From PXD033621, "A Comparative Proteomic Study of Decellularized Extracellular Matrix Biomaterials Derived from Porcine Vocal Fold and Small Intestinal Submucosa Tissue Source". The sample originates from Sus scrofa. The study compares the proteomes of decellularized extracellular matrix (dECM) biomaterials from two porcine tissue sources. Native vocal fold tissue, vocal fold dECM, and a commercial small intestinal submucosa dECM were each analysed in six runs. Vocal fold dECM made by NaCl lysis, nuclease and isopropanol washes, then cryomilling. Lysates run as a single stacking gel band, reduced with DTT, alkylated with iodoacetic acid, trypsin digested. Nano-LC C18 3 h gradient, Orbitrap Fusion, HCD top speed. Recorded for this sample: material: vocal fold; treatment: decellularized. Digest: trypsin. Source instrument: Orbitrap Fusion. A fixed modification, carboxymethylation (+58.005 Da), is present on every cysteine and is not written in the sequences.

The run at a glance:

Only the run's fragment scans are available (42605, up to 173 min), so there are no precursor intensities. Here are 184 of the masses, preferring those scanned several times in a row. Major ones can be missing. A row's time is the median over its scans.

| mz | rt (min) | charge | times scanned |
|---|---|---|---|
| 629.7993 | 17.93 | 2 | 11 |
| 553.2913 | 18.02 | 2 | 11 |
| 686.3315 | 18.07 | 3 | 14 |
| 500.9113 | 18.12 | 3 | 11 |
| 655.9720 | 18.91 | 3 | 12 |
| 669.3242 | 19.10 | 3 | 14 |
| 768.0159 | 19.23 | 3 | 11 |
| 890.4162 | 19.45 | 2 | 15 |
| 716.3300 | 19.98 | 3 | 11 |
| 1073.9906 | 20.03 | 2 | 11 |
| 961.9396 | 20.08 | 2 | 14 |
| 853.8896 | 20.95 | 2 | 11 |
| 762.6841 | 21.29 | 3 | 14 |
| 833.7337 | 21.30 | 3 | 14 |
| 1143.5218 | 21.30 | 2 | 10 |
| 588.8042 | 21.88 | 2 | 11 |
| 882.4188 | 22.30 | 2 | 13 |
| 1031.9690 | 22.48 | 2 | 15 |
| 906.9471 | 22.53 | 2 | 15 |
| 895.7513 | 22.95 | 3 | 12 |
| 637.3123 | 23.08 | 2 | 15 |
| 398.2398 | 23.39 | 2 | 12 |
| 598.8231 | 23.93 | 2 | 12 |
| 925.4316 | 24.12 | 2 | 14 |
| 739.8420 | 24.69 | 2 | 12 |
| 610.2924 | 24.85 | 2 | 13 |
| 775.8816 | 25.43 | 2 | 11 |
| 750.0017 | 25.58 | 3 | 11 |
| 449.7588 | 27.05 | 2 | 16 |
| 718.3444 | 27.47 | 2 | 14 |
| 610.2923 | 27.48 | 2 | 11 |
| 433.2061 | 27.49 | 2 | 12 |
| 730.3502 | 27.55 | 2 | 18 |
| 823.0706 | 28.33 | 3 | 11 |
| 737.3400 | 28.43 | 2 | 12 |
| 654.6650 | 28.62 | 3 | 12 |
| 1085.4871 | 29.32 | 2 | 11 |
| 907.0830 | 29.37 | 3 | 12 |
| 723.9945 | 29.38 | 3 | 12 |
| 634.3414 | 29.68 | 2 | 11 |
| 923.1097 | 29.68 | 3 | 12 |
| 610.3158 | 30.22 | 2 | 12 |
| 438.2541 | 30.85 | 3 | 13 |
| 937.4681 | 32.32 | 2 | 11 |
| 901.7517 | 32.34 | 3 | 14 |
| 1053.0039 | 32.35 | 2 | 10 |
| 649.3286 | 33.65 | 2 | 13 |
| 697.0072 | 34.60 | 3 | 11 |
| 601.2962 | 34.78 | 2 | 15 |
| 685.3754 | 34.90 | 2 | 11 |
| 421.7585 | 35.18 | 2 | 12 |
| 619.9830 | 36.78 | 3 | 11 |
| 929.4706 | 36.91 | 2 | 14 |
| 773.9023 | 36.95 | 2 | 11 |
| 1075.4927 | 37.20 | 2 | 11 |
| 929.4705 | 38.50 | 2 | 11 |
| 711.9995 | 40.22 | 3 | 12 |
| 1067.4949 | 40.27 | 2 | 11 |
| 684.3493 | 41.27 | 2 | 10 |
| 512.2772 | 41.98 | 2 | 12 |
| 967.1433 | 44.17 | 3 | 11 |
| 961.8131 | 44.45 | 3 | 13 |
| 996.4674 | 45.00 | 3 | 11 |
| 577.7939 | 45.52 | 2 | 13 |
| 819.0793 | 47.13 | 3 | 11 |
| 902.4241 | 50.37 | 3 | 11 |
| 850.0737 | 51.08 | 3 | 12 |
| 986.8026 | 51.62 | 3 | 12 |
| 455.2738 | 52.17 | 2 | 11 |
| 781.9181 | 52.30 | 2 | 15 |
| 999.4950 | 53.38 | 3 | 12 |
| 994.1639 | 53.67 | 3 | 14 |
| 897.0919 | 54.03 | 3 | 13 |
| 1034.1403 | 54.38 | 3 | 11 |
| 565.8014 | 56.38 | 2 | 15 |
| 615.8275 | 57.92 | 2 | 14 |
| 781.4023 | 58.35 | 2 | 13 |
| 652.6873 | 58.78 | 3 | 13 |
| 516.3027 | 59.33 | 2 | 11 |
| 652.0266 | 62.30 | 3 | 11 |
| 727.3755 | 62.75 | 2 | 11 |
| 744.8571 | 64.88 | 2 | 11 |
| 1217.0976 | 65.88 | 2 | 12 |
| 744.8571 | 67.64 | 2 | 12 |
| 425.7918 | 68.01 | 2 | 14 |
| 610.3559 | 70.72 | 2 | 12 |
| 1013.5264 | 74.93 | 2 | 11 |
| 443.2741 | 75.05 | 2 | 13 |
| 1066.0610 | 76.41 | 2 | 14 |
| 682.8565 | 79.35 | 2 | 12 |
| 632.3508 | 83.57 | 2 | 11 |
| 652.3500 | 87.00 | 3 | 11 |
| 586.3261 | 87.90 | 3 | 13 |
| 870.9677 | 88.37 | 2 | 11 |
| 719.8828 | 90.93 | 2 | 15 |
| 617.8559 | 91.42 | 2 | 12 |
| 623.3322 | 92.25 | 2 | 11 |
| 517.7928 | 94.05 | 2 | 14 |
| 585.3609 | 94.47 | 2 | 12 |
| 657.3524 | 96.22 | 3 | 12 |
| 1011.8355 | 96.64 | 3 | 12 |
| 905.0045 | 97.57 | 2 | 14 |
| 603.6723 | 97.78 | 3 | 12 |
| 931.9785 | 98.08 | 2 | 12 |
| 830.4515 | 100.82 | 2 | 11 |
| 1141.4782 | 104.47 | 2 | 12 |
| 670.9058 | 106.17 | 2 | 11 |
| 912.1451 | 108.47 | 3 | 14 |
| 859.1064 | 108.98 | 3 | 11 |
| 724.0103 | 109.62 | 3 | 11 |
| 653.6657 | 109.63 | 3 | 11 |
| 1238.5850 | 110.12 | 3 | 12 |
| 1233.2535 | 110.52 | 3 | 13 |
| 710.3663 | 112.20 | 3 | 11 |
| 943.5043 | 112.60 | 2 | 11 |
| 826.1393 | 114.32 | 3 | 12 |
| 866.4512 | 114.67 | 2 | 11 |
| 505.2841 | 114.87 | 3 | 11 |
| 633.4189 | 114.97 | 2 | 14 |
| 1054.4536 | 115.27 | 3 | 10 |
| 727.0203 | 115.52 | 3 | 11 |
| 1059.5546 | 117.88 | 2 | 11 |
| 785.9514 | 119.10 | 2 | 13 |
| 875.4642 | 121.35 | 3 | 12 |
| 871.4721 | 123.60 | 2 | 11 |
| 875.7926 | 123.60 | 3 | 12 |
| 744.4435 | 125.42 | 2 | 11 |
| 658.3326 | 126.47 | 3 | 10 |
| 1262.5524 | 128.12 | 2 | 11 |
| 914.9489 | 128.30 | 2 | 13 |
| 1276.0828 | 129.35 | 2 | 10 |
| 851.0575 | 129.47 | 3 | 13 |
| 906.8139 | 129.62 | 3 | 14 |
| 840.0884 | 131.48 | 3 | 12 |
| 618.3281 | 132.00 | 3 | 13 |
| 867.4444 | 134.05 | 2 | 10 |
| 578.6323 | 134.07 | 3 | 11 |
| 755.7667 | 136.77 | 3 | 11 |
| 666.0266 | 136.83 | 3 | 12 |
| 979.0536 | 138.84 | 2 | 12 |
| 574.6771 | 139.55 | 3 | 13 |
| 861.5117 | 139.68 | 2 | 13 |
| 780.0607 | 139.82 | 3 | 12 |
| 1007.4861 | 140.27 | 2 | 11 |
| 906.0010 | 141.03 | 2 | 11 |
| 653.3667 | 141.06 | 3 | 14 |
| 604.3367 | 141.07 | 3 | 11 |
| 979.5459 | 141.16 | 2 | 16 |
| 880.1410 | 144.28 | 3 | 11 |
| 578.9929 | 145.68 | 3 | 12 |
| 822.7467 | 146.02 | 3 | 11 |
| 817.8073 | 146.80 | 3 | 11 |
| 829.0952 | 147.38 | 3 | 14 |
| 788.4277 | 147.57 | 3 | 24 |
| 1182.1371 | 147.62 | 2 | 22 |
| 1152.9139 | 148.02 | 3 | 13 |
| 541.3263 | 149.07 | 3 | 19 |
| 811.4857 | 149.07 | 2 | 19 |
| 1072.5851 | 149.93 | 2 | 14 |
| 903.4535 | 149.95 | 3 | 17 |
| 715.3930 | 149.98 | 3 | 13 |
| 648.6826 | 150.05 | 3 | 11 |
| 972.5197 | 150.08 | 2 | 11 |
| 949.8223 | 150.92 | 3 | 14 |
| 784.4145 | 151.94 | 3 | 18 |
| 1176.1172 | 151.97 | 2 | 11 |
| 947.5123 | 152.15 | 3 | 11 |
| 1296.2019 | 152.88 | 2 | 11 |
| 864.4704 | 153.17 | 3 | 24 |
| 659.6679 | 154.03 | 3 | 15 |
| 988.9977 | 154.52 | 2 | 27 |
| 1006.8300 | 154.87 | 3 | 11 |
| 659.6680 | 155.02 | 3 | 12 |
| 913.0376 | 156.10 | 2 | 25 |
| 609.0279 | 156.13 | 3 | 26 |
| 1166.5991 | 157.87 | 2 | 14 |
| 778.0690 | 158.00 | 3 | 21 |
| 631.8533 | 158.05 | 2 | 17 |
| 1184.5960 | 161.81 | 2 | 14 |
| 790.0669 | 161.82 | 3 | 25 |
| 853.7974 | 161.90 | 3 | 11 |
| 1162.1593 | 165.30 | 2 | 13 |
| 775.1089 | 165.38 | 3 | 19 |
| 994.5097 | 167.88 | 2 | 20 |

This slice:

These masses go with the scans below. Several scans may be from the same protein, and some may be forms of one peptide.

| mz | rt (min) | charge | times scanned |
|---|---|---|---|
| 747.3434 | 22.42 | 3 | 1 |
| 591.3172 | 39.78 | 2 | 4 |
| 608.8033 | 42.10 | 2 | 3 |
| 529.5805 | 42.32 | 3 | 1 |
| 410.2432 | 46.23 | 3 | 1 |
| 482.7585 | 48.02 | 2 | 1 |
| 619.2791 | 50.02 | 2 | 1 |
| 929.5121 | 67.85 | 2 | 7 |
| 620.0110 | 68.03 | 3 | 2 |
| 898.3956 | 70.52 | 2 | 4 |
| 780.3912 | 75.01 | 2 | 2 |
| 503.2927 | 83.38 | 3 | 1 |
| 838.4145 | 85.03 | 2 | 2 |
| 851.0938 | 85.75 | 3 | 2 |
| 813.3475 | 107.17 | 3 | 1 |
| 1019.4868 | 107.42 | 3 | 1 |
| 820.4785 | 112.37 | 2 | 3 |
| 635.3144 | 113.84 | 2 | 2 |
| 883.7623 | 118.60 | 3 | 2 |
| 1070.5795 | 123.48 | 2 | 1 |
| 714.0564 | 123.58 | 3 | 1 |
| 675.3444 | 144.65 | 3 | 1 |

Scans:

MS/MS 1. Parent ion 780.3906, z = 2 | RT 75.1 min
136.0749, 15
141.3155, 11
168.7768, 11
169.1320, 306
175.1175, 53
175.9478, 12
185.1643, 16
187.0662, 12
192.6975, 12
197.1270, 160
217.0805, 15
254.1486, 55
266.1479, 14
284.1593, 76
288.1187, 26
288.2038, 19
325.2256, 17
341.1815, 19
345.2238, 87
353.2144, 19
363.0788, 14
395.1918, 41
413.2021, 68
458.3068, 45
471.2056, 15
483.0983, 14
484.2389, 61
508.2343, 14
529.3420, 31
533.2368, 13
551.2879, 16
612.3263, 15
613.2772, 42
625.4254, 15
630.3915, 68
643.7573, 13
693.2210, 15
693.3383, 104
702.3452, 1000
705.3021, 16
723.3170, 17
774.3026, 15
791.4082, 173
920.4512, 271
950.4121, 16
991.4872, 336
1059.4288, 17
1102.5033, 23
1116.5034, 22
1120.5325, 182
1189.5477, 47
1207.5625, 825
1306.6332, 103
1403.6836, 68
Ions assigned: 175.12 [y1]; 288.20 [y2]; 345.22 [y3]; 458.31 [y4]; 529.34 [y5]; 630.39 [y6]; 791.41 [y7]; 920.45 [y8]; 991.49 [y9]; 1120.53 [y10]; 1207.56 [y11]; 1306.63 [y12]; 1403.68 [y13]; 702.35 [y13^2+]; 254.15 [b3]; 353.21 [b4]; 1102.50 [y10-H2O]; 1189.55 [y11-H2O]; 693.34 [y13-H2O^2+]; 551.29 [b6-H2O]; 325.23 [a4]; 169.13 [internal VP-CO]; 197.13 [internal VP]; 217.08 [internal SE]; 266.15 [internal PVS-H2O]; 284.16 [internal PVS]; 288.12 [internal SEA]; 413.20 [internal PVSE]; 484.24 [internal PVSEA]
Sequence: GVPVSEAECTALGLR
Certainty: high
From: Mitochondrial amidoxime reducing component 2 (A0A480MK06)

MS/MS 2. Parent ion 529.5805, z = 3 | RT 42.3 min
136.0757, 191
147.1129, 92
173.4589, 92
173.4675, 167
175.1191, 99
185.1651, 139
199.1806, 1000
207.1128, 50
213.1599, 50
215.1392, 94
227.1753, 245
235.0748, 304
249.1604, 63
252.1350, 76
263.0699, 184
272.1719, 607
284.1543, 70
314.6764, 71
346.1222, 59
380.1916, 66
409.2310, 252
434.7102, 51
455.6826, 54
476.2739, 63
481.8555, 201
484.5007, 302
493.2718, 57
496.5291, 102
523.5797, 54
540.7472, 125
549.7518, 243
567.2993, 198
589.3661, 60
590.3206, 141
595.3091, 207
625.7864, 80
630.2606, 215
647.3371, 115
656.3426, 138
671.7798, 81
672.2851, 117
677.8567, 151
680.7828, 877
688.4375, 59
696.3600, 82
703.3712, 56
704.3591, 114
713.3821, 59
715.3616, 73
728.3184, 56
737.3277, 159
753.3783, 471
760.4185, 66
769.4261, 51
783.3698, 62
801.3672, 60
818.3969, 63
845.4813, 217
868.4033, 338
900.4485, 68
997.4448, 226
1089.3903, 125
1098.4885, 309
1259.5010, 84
Ions assigned: 175.12 [y1]; 272.17 [y2]; 409.23 [y3]; 595.31 [y4]; 696.36 [y5]; 753.38 [y6]; 868.40 [y7]; 434.71 [y7^2+]; 997.44 [y8]; 1098.49 [y9]; 549.75 [y9^2+]; 1259.50 [y10]; 630.26 [y10^2+]; 680.78 [y11^2+]; 737.33 [y12^2+]; 227.18 [b2]; 540.75 [y9-H2O^2+]; 671.78 [y11-H2O^2+]; 728.32 [y12-H2O^2+]; 199.18 [a2]; 523.58 [precursor-H2O^3+]; 215.14 [internal IT]; 235.07 [internal TC-CO]; 263.07 [internal TC]; 346.12 [internal TED]; 672.29 [y11-H2O^2+ isotope]
Sequence: IITCTEDGTWHPR
Certainty: high
From: Apolipoprotein R (APOR, Q03472)
Further peaks fit a co-eluting peptide: LEHLYLNNNSIEK [z=3] - 147.11 [y1]; 380.19 [b3]; 476.27 [y4]; 656.34 [b5]; 704.36 [y6]; 769.43 [b6]; 818.40 [y7]

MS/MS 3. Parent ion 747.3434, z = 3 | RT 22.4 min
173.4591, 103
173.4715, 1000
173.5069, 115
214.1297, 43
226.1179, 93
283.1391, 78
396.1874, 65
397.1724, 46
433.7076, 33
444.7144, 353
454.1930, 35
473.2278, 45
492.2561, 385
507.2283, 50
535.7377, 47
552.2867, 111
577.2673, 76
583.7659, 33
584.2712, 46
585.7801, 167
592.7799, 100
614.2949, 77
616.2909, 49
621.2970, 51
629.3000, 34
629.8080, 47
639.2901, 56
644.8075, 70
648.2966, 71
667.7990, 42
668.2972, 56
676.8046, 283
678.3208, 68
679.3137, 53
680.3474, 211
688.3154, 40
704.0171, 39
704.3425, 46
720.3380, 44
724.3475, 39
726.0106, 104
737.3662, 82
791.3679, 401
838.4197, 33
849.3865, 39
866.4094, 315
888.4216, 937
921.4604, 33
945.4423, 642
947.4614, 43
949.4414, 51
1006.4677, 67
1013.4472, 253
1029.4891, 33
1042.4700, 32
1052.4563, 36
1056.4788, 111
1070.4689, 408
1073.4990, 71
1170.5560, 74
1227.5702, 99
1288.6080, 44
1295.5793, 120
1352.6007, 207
Ions assigned: 492.26 [y4]; 621.30 [y5]; 678.32 [y6]; 791.37 [y7]; 396.19 [y7^2+]; 888.42 [y8]; 444.71 [y8^2+]; 945.44 [y9]; 473.23 [y9^2+]; 1073.50 [y10]; 1170.56 [y11]; 585.78 [y11^2+]; 1227.57 [y12]; 614.29 [y12^2+]; 1042.47 [y21^2+]; 214.13 [b2]; 552.29 [b6]; 680.35 [b7]; 737.37 [b8]; 866.41 [b9]; 433.71 [b9^2+]; 1013.45 [b10]; 507.23 [b10^2+]; 1070.47 [b11]; 535.74 [b11^2+]; 1295.58 [b13]; 648.30 [b13^2+]; 1352.60 [b14]; 676.80 [b14^2+]; 1056.48 [y10-NH3]; 577.27 [y11-NH3^2+]; 720.34 [b8-NH3]; 849.39 [b9-NH3]; 1006.47 [b11-CH4SO]; 1052.46 [b11-H2O]; 639.29 [b13-H2O^2+]; 1288.61 [b14-CH4SO]; 667.80 [b14-H2O^2+]; 668.30 [b14-NH3^2+]; 838.42 [a9]; 726.01 [precursor-CH4SO^3+]; 226.12 [internal PQ]; 283.14 [internal GPQ]; 397.17 [internal PP[+15.9949]GE]
Sequence: RGPP[+15.9949]GAQGEM[+15.9949]GPQGPP[+15.9949]GEP[+15.9949]GFR
Certainty: medium
From: Collagen type IV alpha 2 chain (COL4A2, A0A8D0V5T4), if the peptide is right

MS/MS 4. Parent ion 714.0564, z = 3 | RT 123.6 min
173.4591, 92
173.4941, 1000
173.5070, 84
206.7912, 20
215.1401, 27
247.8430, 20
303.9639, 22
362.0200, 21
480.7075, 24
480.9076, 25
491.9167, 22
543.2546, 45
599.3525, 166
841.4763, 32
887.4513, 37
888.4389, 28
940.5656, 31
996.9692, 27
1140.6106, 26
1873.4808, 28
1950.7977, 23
Ions assigned: 599.35 [y5]; 841.48 [y7]; 1140.61 [y10]; 887.45 [b8]; 215.14 [a2]
Sequence: EIVDPLYGIAEVEIPNIQK
Certainty: low
From: Rho GTPase-activating protein 17 (ARHGAP17, A0A8D1FJK6), if the peptide is right

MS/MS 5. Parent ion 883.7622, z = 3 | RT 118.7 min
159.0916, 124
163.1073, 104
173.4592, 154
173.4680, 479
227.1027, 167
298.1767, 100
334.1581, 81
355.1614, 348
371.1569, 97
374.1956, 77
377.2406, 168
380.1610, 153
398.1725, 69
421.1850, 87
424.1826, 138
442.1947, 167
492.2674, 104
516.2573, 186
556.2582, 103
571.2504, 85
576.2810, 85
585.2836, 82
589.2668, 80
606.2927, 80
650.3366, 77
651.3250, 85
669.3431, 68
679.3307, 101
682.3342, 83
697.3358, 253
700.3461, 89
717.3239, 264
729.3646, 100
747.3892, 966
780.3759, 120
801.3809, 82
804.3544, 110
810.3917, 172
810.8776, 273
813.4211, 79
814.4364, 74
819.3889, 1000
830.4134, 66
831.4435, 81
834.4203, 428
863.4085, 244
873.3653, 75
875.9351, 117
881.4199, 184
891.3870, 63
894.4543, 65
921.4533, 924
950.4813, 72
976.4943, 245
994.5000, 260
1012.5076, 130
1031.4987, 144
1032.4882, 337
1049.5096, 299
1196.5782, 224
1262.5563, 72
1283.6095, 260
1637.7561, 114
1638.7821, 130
Ions assigned: nothing assigned
Sequence: unknown

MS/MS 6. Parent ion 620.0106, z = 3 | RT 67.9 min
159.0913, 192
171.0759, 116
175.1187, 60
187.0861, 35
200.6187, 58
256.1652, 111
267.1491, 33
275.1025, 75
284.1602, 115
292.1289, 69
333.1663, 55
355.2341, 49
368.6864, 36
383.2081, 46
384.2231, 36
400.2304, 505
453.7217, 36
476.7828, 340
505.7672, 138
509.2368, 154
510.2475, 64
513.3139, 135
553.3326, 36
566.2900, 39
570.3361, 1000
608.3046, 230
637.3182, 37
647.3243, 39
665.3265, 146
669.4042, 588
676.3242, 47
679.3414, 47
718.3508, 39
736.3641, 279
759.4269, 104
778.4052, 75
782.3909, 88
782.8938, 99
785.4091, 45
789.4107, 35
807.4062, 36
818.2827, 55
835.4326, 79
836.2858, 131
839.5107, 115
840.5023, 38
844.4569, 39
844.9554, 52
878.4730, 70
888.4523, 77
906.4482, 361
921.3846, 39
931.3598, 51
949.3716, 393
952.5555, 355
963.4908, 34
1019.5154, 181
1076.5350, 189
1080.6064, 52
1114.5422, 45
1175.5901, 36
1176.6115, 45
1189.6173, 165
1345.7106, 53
Ions assigned: 175.12 [y1]; 400.23 [y3]; 200.62 [y3^2+]; 513.31 [y4]; 570.34 [y5]; 669.40 [y6]; 839.51 [y8]; 952.56 [y9]; 476.78 [y9^2+]; 1080.61 [y11]; 759.43 [y16^2+]; 844.46 [y18^2+]; 284.16 [b3]; 608.30 [b7]; 679.34 [b8]; 778.41 [b9]; 835.43 [b10]; 1019.52 [b12]; 1076.54 [b13]; 1189.62 [b14]; 1345.71 [b16]; 383.21 [y3-NH3]; 888.45 [b11-H2O]; 256.17 [a3]; 171.08 [internal P[+15.9949]G]; 509.24 [internal P[+15.9949]GPP[+15.9949]GA]; 553.33 [internal P[+15.9949]GIVGI]; 844.96 [y18^2+ isotope]
Sequence: GLP[+15.9949]GPP[+15.9949]GAVGAP[+15.9949]GIVGIPQR
Certainty: medium
From: Collagen type IV alpha 2 chain (COL4A2, A0A8D0V5T4), if the peptide is right

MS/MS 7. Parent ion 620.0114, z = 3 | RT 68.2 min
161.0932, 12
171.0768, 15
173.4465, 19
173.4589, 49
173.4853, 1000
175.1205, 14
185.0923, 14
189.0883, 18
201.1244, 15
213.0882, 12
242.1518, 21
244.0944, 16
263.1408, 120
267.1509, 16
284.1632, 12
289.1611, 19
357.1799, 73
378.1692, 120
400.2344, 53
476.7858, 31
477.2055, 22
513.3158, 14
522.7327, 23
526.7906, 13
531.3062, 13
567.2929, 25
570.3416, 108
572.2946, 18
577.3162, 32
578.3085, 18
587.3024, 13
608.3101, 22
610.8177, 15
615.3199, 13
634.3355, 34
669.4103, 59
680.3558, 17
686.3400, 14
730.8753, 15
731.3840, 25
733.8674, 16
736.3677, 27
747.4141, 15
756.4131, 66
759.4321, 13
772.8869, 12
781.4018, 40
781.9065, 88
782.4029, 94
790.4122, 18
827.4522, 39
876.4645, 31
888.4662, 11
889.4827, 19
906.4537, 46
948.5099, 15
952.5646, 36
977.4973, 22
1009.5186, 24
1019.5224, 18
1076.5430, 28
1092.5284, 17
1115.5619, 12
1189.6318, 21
Ions assigned: 175.12 [y1]; 400.23 [y3]; 513.32 [y4]; 570.34 [y5]; 669.41 [y6]; 952.56 [y9]; 476.79 [y9^2+]; 759.43 [y16^2+]; 284.16 [b3]; 608.31 [b7]; 1019.52 [b12]; 1076.54 [b13]; 1189.63 [b14]; 888.47 [b11-H2O]
Sequence: GLP[+15.9949]GPP[+15.9949]GAVGAP[+15.9949]GIVGIPQR
Certainty: medium
From: Collagen type IV alpha 2 chain (COL4A2, A0A8D0V5T4), if the peptide is right

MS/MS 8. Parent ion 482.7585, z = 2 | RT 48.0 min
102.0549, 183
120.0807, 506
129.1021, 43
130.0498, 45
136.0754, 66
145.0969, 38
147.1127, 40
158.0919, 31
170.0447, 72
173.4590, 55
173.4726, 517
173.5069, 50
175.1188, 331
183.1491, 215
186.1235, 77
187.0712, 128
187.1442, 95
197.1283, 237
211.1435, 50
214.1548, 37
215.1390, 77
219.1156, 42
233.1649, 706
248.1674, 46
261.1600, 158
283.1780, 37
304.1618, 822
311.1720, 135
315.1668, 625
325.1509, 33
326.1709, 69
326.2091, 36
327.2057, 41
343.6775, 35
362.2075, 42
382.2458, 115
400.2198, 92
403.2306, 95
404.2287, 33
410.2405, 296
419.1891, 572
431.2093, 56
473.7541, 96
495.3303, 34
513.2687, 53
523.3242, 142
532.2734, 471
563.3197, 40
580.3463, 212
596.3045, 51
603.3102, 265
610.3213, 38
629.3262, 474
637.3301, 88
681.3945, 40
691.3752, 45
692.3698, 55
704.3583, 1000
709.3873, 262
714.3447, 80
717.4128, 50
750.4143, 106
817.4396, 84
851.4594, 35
Ions assigned: 175.12 [y1]; 403.23 [y3]; 532.27 [y4]; 603.31 [y5]; 704.36 [y6]; 817.44 [y7]; 261.16 [b2]; 362.21 [b3]; 158.09 [y1-NH3]; 343.68 [y6-H2O^2+]; 400.22 [y7-H2O^2+]; 233.16 [a2]; 473.75 [precursor-H2O^2+]; 102.05 [Imm-E]; 120.08 [Imm-F]
Sequence: FLTAEIDR
Certainty: high
From: Arginine--tRNA ligase, cytoplasmic (A0A480TM87)

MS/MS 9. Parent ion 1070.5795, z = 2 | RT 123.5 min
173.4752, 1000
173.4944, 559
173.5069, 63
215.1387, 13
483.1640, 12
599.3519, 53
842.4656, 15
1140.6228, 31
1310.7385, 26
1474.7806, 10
Ions assigned: 599.35 [y5]; 1140.62 [y10]; 1310.74 [y12]; 842.47 [y15^2+]; 215.14 [a2]
Sequence: EIVDPLYGIAEVEIPNIQK
Certainty: low
From: Rho GTPase-activating protein 17 (ARHGAP17, A0A8D1FJK6), if the peptide is right

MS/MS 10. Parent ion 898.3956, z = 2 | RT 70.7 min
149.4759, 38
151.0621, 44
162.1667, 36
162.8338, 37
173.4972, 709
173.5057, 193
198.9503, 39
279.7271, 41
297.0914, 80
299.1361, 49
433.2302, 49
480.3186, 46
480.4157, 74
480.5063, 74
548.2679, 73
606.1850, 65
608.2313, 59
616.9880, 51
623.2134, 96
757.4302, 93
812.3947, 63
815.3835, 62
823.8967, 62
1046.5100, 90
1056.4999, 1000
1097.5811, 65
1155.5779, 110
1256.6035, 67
Ions assigned: 548.27 [y5]; 812.39 [y7]; 1056.50 [y9]; 1155.58 [y10]; 1256.60 [y11]; 623.21 [b5-H2O]; 297.09 [a2]
Sequence: CYTNTVPFTYDGQTK
Certainty: fairly high
From: Joining chain of multimeric IgA and IgM (JCHAIN, A0A8D0VP72)

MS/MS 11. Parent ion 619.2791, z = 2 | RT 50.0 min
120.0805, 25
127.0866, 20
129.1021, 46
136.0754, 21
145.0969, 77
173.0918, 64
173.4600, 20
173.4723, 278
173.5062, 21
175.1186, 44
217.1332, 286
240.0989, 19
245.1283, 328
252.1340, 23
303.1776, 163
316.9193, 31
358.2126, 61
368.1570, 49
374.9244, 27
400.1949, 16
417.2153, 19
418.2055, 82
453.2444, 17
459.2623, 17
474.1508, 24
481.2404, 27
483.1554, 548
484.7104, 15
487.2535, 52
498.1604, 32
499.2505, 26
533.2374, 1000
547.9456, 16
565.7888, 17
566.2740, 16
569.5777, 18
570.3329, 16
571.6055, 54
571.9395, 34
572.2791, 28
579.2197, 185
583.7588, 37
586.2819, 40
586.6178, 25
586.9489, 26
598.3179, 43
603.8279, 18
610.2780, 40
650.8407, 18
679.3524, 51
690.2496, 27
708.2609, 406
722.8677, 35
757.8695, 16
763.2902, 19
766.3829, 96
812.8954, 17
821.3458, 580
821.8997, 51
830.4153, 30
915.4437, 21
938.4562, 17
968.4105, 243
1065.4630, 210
Ions assigned: 175.12 [y1]; 303.18 [y3]; 418.21 [y4]; 579.22 [y5]; 708.26 [y6]; 821.35 [y7]; 968.41 [y8]; 484.71 [y8^2+]; 1065.46 [y9]; 533.24 [y9^2+]; 583.76 [y10^2+]; 173.09 [b2]; 417.22 [b4]; 400.19 [y4-H2O]; 690.25 [y6-H2O]; 252.13 [b3-H2O]; 145.10 [a2]; 610.28 [precursor-H2O^2+]; 217.13 [internal PF-CO]; 245.13 [internal PF]; 358.21 [internal PFI]; 459.26 [internal TPFI]; 487.25 [internal PFIE]; 120.08 [Imm-F]
Sequence: ATPFIECN[+0.9840]GAR
Certainty: high
From: Collagen type IV alpha 2 chain (COL4A2, A0A8D0V5T4)

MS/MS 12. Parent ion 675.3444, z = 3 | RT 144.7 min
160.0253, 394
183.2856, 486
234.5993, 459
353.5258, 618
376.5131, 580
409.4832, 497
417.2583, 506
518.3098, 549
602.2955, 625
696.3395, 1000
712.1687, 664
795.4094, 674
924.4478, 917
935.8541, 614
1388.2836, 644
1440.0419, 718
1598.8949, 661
Ions assigned: 696.34 [y6]; 795.41 [y7]; 924.45 [y8]; 602.30 [b5]
Sequence: NM[+15.9949]INIISGLQEVFGCAIK
Certainty: low
From: Arginine--tRNA ligase, cytoplasmic (A0A480TM87), if the peptide is right

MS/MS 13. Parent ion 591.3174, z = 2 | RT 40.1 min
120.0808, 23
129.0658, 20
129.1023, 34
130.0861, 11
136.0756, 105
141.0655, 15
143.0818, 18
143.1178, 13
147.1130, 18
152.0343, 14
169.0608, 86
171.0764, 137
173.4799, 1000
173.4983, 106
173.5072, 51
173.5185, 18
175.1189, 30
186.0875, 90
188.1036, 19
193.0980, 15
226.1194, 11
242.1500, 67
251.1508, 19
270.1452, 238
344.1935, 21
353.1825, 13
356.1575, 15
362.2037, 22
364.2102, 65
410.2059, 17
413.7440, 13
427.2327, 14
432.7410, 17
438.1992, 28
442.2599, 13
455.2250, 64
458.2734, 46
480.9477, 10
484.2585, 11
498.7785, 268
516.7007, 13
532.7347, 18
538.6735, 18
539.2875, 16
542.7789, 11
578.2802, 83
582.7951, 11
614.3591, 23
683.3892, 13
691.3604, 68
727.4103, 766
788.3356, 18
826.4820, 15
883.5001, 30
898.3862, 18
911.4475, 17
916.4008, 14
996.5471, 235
Ions assigned: 175.12 [y1]; 458.27 [y4]; 614.36 [y6]; 727.41 [y7]; 364.21 [y7^2+]; 826.48 [y8]; 413.74 [y8^2+]; 883.50 [y9]; 996.55 [y10]; 498.78 [y10^2+]; 186.09 [b2]; 356.16 [b4]; 455.23 [b5]; 169.06 [b2-NH3]; 438.20 [b5-NH3]; 427.23 [a5]; 143.08 [internal P[+15.9949]G-CO]; 171.08 [internal P[+15.9949]G]; 270.15 [internal P[+15.9949]GV]; 539.29 [internal P[+15.9949]GVP[+15.9949]GV]
Sequence: GQP[+15.9949]GVP[+15.9949]GVP[+15.9949]GLR
Certainty: medium
From: Collagen type IV alpha 2 chain (COL4A2, A0A8D0V5T4), if the peptide is right

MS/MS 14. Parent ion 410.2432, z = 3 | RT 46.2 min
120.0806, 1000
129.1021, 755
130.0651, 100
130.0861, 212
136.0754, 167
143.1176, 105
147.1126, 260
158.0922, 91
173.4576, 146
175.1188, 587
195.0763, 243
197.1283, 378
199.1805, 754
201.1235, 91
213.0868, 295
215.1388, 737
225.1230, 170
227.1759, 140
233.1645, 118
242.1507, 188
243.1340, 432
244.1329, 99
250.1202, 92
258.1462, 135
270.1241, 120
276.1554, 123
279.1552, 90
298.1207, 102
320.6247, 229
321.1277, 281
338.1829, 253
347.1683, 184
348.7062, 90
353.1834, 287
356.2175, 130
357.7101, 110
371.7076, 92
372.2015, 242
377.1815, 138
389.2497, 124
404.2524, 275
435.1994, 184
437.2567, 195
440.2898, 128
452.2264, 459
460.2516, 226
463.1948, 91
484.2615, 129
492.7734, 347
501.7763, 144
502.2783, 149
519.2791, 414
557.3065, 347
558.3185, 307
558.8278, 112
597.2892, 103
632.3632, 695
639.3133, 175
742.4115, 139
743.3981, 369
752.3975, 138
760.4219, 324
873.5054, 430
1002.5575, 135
Ions assigned: 147.11 [y1]; 276.16 [y2]; 404.25 [y3]; 519.28 [y4]; 632.36 [y5]; 760.42 [y6]; 873.51 [y7]; 437.26 [y7^2+]; 1002.56 [y8]; 501.78 [y8^2+]; 558.32 [y9^2+]; 227.18 [b2]; 356.22 [b3]; 129.10 [y1-H2O]; 130.09 [y1-NH3]; 258.15 [y2-H2O]; 742.41 [y6-H2O]; 743.40 [y6-NH3]; 371.71 [y6-H2O^2+]; 372.20 [y6-NH3^2+]; 492.77 [y8-H2O^2+]; 199.18 [a2]; 502.28 [y8^2+ isotope]
Sequence: LLELQIDKEK
Certainty: high
From: Apolipoprotein R (APOR, Q03472)

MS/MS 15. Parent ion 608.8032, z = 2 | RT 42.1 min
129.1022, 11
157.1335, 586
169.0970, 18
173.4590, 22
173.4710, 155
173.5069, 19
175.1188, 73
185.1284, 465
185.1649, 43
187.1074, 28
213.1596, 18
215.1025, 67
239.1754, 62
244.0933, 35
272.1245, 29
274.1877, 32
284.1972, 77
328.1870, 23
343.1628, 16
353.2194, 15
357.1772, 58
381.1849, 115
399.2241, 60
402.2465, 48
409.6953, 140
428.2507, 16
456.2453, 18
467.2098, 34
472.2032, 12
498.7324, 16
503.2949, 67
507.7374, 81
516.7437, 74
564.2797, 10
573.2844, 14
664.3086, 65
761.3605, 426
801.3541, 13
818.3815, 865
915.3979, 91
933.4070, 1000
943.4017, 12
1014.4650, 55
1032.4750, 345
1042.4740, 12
Ions assigned: 175.12 [y1]; 274.19 [y2]; 402.25 [y3]; 503.29 [y4]; 664.31 [y5]; 761.36 [y6]; 381.18 [y6^2+]; 818.38 [y7]; 409.70 [y7^2+]; 933.41 [y8]; 467.21 [y8^2+]; 1032.48 [y9]; 516.74 [y9^2+]; 573.28 [y10^2+]; 185.13 [b2]; 284.20 [b3]; 399.22 [b4]; 456.25 [b5]; 801.35 [y7-NH3]; 915.40 [y8-H2O]; 1014.47 [y9-H2O]; 507.74 [y9-H2O^2+]; 564.28 [y10-H2O^2+]; 157.13 [a2]; 428.25 [a5]; 185.16 [internal LV-CO]; 187.11 [internal VD-CO]; 213.16 [internal LV]; 215.10 [internal VD]; 272.12 [internal VDG]; 328.19 [internal LVD]
Sequence: ALVDGPCTQVR
Certainty: high
From: Large ribosomal subunit protein eL14 (RPL14, A1XQU3)

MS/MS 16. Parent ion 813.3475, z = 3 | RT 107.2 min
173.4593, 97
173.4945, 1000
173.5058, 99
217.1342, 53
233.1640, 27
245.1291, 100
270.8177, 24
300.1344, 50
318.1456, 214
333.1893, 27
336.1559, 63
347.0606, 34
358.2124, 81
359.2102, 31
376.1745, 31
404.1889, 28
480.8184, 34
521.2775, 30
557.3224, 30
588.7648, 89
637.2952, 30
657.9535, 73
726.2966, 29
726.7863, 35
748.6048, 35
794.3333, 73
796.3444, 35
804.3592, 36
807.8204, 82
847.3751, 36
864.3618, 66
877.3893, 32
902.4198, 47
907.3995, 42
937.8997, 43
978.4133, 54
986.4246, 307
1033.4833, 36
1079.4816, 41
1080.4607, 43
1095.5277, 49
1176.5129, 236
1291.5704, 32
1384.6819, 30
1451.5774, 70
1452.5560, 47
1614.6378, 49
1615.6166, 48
Ions assigned: 333.19 [y3]; 794.33 [y6]; 907.40 [y7]; 1176.51 [y10]; 588.76 [y10^2+]; 1451.58 [y12]; 726.30 [y12^2+]; 1614.64 [y13]; 807.82 [y13^2+]; 864.36 [y14^2+]; 937.90 [y15^2+]; 986.42 [y16^2+]; 336.16 [b3]; 245.13 [y2-NH3]; 318.15 [b3-H2O]; 358.21 [internal PFL]; 521.28 [internal PFLY]
Sequence: FSTMPFLYCNPGDICHYASR
Certainty: high
From: Collagen type IV alpha 2 chain (COL4A2, A0A8D0V5T4)

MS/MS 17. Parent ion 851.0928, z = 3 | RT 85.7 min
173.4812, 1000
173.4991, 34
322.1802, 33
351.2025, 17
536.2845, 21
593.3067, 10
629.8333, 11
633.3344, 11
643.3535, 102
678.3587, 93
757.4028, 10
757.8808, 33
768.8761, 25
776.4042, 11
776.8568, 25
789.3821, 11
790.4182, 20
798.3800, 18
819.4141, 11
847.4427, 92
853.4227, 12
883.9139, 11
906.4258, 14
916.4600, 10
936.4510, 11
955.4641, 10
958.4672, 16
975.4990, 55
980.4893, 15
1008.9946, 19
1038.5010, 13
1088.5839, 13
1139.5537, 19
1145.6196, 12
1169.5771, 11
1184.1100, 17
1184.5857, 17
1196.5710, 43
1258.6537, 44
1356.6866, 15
Ions assigned: 643.35 [y6]; 322.18 [y6^2+]; 790.42 [y7]; 847.44 [y8]; 975.50 [y9]; 1088.58 [y10]; 1145.62 [y11]; 1258.65 [y12]; 629.83 [y12^2+]; 678.36 [y13^2+]; 757.40 [y15^2+]; 536.28 [b6]; 593.31 [b7]; 1038.50 [b11]; 1139.55 [b12]; 1196.57 [b13]; 958.47 [y9-NH3]; 351.20 [internal PGPV]
Sequence: GQPGPVGPQGYTGPP[+15.9949]GLQGFP[+15.9949]GLQGR
Certainty: low
From: Collagen type IV alpha 2 chain (COL4A2, A0A8D0V5T4), if the peptide is right

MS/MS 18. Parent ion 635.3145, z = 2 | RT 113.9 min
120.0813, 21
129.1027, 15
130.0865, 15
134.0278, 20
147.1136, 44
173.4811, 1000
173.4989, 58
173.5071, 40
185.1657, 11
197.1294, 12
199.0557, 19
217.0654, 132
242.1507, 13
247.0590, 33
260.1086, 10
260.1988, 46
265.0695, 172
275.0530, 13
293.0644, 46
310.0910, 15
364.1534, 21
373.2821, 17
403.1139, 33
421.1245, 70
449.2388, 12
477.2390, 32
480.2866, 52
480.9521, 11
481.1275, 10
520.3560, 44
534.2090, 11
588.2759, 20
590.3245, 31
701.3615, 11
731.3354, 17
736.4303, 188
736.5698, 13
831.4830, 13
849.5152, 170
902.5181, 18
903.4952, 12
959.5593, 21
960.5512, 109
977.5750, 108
Ions assigned: 147.11 [y1]; 260.20 [y2]; 373.28 [y3]; 520.36 [y4]; 736.43 [y6]; 849.52 [y7]; 977.58 [y8]; 293.06 [b2]; 421.12 [b3]; 534.21 [b4]; 129.10 [y1-H2O]; 130.09 [y1-NH3]; 959.56 [y8-H2O]; 960.55 [y8-NH3]; 480.29 [y8-H2O^2+]; 275.05 [b2-H2O]; 403.11 [b3-H2O]; 134.03 [a1]; 265.07 [a2]; 242.15 [internal QL]; 260.11 [internal MQ]; 364.15 [internal TDF]; 477.24 [internal LTDF]; 120.08 [Imm-F]
Sequence: CMQLTDFILK
Certainty: high
From: Large ribosomal subunit protein eL14 (RPL14, A1XQU3)

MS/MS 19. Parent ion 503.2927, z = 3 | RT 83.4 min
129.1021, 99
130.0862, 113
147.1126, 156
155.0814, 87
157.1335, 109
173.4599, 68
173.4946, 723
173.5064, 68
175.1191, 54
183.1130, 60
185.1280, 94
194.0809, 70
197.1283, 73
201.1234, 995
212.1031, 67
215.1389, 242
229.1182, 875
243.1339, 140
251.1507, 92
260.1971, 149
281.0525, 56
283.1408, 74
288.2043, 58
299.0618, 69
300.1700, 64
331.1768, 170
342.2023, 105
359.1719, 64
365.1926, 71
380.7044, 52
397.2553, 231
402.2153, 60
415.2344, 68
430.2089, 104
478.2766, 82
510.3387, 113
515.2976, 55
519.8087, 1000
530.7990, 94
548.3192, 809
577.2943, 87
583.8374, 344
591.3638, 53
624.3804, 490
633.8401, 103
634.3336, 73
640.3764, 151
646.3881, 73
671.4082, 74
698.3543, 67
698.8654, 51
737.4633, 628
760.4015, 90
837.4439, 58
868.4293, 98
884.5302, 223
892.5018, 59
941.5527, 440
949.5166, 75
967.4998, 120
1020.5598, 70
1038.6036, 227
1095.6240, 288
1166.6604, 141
Ions assigned: 147.11 [y1]; 260.20 [y2]; 397.26 [y3]; 510.34 [y4]; 624.38 [y5]; 737.46 [y6]; 884.53 [y7]; 941.55 [y8]; 1038.60 [y9]; 519.81 [y9^2+]; 1095.62 [y10]; 548.32 [y10^2+]; 1166.66 [y11]; 583.84 [y11^2+]; 640.38 [y12^2+]; 229.12 [b2]; 342.20 [b3]; 129.10 [y1-H2O]; 130.09 [y1-NH3]; 201.12 [a2]; 155.08 [internal GP]; 157.13 [internal IA-CO]; 185.13 [internal IA]; 212.10 [internal GPG]; 215.14 [internal EI-CO]; 243.13 [internal EI]; 251.15 [internal IH]; 283.14 [internal AGPG]; 359.17 [internal GPGF]; 365.19 [internal NIH]; 415.23 [internal PGFI]; 478.28 [internal INIH]
Sequence: VEIAGPGFINIHLK
Certainty: high
From: Arginine--tRNA ligase, cytoplasmic (A0A480TM87)

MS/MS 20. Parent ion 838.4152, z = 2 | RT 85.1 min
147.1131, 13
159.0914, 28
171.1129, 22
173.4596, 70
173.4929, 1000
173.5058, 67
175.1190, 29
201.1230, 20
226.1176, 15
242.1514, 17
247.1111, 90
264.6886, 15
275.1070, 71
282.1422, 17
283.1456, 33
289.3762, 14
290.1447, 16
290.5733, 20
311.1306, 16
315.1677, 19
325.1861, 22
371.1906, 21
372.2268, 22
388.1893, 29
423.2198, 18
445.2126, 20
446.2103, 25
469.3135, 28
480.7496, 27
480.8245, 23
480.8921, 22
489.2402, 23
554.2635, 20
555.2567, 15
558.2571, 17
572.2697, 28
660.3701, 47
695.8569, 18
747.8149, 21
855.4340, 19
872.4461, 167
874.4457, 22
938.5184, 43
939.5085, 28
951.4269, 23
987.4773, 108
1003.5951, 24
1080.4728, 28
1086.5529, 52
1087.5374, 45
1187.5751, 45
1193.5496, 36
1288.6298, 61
Ions assigned: 175.12 [y1]; 290.14 [y2]; 660.37 [y6]; 872.45 [y8]; 987.48 [y9]; 1086.55 [y10]; 1187.58 [y11]; 1288.63 [y12]; 275.11 [b2]; 388.19 [b3]; 489.24 [b4]; 855.43 [y8-NH3]; 572.27 [b5-H2O]; 247.11 [a2]
Sequence: CILTTVDPDTGVIDR
Certainty: high
From: Mitochondrial amidoxime reducing component 2 (A0A480MK06)

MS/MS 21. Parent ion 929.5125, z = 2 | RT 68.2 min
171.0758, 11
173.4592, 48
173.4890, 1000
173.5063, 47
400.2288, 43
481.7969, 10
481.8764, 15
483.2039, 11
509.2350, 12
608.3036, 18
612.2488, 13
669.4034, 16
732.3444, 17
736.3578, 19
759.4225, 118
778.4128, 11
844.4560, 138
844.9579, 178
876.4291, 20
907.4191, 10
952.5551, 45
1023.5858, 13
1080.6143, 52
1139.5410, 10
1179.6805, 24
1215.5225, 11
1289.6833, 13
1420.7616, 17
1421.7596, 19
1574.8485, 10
Ions assigned: 400.23 [y3]; 669.40 [y6]; 952.56 [y9]; 1023.59 [y10]; 1080.61 [y11]; 1179.68 [y12]; 759.42 [y16^2+]; 1574.85 [y17]; 844.46 [y18^2+]; 608.30 [b7]; 778.41 [b9]; 509.24 [internal P[+15.9949]GPP[+15.9949]GA]; 844.96 [y18^2+ isotope]
Sequence: GLP[+15.9949]GPP[+15.9949]GAVGAP[+15.9949]GIVGIPQR
Certainty: medium
Runners-up: GLP[+15.9949]GP[+15.9949]PGAVGAP[+15.9949]GIVGIPQR (very low)
The site of the modification is ambiguous.
From: Collagen type IV alpha 2 chain (COL4A2, A0A8D0V5T4), if the peptide is right

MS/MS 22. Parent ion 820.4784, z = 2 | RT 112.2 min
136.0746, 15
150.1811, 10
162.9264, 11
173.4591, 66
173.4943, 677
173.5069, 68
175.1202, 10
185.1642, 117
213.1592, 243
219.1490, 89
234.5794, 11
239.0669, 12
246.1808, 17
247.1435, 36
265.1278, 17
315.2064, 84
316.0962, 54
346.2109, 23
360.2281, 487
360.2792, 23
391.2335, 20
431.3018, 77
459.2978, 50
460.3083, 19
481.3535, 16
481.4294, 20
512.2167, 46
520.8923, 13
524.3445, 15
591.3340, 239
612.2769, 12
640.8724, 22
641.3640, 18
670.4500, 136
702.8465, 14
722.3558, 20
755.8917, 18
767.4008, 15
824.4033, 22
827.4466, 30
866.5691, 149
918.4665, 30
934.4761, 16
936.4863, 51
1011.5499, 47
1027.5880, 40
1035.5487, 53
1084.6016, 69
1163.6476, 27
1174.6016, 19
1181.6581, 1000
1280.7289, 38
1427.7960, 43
Ions assigned: 246.18 [y2]; 460.31 [y4]; 670.45 [y6]; 866.57 [y8]; 1027.59 [y9]; 1084.60 [y10]; 1181.66 [y11]; 591.33 [y11^2+]; 1280.73 [y12]; 640.87 [y12^2+]; 1427.80 [y13]; 213.16 [b2]; 360.23 [b3]; 459.30 [b4]; 1163.65 [y11-H2O]; 185.16 [a2]; 431.30 [a4]; 219.15 [internal VF-CO]; 247.14 [internal VF]; 316.10 [internal PGC]; 346.21 [internal VFV]; 512.22 [internal PGCPV]; 524.34 [internal PLTIV]
Sequence: IVFVPGCPVPLTIVK
Certainty: high
From: Arginine--tRNA ligase, cytoplasmic (A0A480TM87)

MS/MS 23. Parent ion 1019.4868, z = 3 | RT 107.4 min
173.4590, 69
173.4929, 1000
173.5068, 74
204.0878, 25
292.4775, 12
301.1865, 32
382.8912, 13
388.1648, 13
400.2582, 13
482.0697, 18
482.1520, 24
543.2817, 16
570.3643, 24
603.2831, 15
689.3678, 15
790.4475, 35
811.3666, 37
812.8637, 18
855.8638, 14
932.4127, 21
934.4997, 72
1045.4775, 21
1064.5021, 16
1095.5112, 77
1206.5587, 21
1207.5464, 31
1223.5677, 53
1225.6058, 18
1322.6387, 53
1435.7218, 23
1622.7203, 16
Ions assigned: 301.19 [y3]; 400.26 [y4]; 570.36 [y6]; 790.45 [y8]; 934.50 [y10]; 1095.51 [y11]; 1223.57 [y12]; 1322.64 [y13]; 1435.72 [y14]; 543.28 [b5]; 1206.56 [y12-NH3]; 603.28 [y12-H2O^2+]; 932.41 [b8-H2O]; 1045.48 [b9-H2O]
Sequence: LSVDQDEYIESENVIVQCGSGYGLVGPK
Certainty: fairly high
From: Apolipoprotein R (APOR, Q03472)

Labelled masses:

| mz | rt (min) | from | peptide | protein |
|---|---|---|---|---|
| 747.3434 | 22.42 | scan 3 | RGPP[+15.9949]GAQGEM[+15.9949]GPQGPP[+15.9949]GEP[+15.9949]GFR (uncertain) | COL4A2, if the peptide is right |
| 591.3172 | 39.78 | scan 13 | GQP[+15.9949]GVP[+15.9949]GVP[+15.9949]GLR (uncertain) | COL4A2, if the peptide is right |
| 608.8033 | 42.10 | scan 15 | ALVDGPCTQVR | RPL14 |
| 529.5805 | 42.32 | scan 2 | IITCTEDGTWHPR | APOR |
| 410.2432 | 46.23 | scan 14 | LLELQIDKEK | APOR |
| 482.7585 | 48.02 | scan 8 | FLTAEIDR | Arginine--tRNA ligase, cytoplasmic (A0A480TM87) |
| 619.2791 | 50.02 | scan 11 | ATPFIECN[+0.9840]GAR | COL4A2 |
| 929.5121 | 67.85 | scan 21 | GLP[+15.9949]GPP[+15.9949]GAVGAP[+15.9949]GIVGIPQR (uncertain) | COL4A2, if the peptide is right |
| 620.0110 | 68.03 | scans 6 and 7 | GLP[+15.9949]GPP[+15.9949]GAVGAP[+15.9949]GIVGIPQR (uncertain) | COL4A2, if the peptide is right |
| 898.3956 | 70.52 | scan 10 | CYTNTVPFTYDGQTK | JCHAIN |
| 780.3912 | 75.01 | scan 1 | GVPVSEAECTALGLR | Mitochondrial amidoxime reducing component 2 (A0A480MK06) |
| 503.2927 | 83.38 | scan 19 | VEIAGPGFINIHLK | Arginine--tRNA ligase, cytoplasmic (A0A480TM87) |
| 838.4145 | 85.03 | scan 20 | CILTTVDPDTGVIDR | Mitochondrial amidoxime reducing component 2 (A0A480MK06) |
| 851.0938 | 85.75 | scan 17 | GQPGPVGPQGYTGPP[+15.9949]GLQGFP[+15.9949]GLQGR (only a guess) | COL4A2, if the peptide is right |
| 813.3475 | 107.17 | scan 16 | FSTMPFLYCNPGDICHYASR | COL4A2 |
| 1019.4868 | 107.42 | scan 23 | LSVDQDEYIESENVIVQCGSGYGLVGPK | APOR |
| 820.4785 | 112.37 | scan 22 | IVFVPGCPVPLTIVK | Arginine--tRNA ligase, cytoplasmic (A0A480TM87) |
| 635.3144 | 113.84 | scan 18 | CMQLTDFILK | RPL14 |
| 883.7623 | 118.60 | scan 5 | unassigned | - |
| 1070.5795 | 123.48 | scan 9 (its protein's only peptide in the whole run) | EIVDPLYGIAEVEIPNIQK (uncertain) | ARHGAP17, if the peptide is right (rests on one peptide) |
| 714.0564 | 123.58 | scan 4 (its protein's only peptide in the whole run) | EIVDPLYGIAEVEIPNIQK (uncertain) | ARHGAP17, if the peptide is right (rests on one peptide) |
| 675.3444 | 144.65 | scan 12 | NM[+15.9949]INIISGLQEVFGCAIK (uncertain) | Arginine--tRNA ligase, cytoplasmic (A0A480TM87), if the peptide is right |

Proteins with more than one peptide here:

- Scans 1 and 20: 2 peptides of Mitochondrial amidoxime reducing component 2 (A0A480MK06). These scans cover residues 210-224 and 412-426 of its 475 residues.
- Scans 2, 14 and 23: 3 peptides of Apolipoprotein R (APOR, Q03472). These scans cover residues 99-139 and 185-194 of its 202 residues.
- Scans 8, 19 and 22: 3 peptides of Arginine--tRNA ligase, cytoplasmic (A0A480TM87). These scans cover residues 21-28, 154-167 and 363-377 of its 660 residues. Scan 12 may belong here too.
- Scans 11 and 16: 2 peptides of Collagen type IV alpha 2 chain (COL4A2, A0A8D0V5T4). These scans cover residues 1694-1713 and 1805-1815 of its 1865 residues. Scans 3, 6, 7, 13, 17 and 21 may belong here too.
- Scans 15 and 18: 2 peptides of Large ribosomal subunit protein eL14 (RPL14, A1XQU3). These scans cover residues 36-46 and 54-63 of its 213 residues.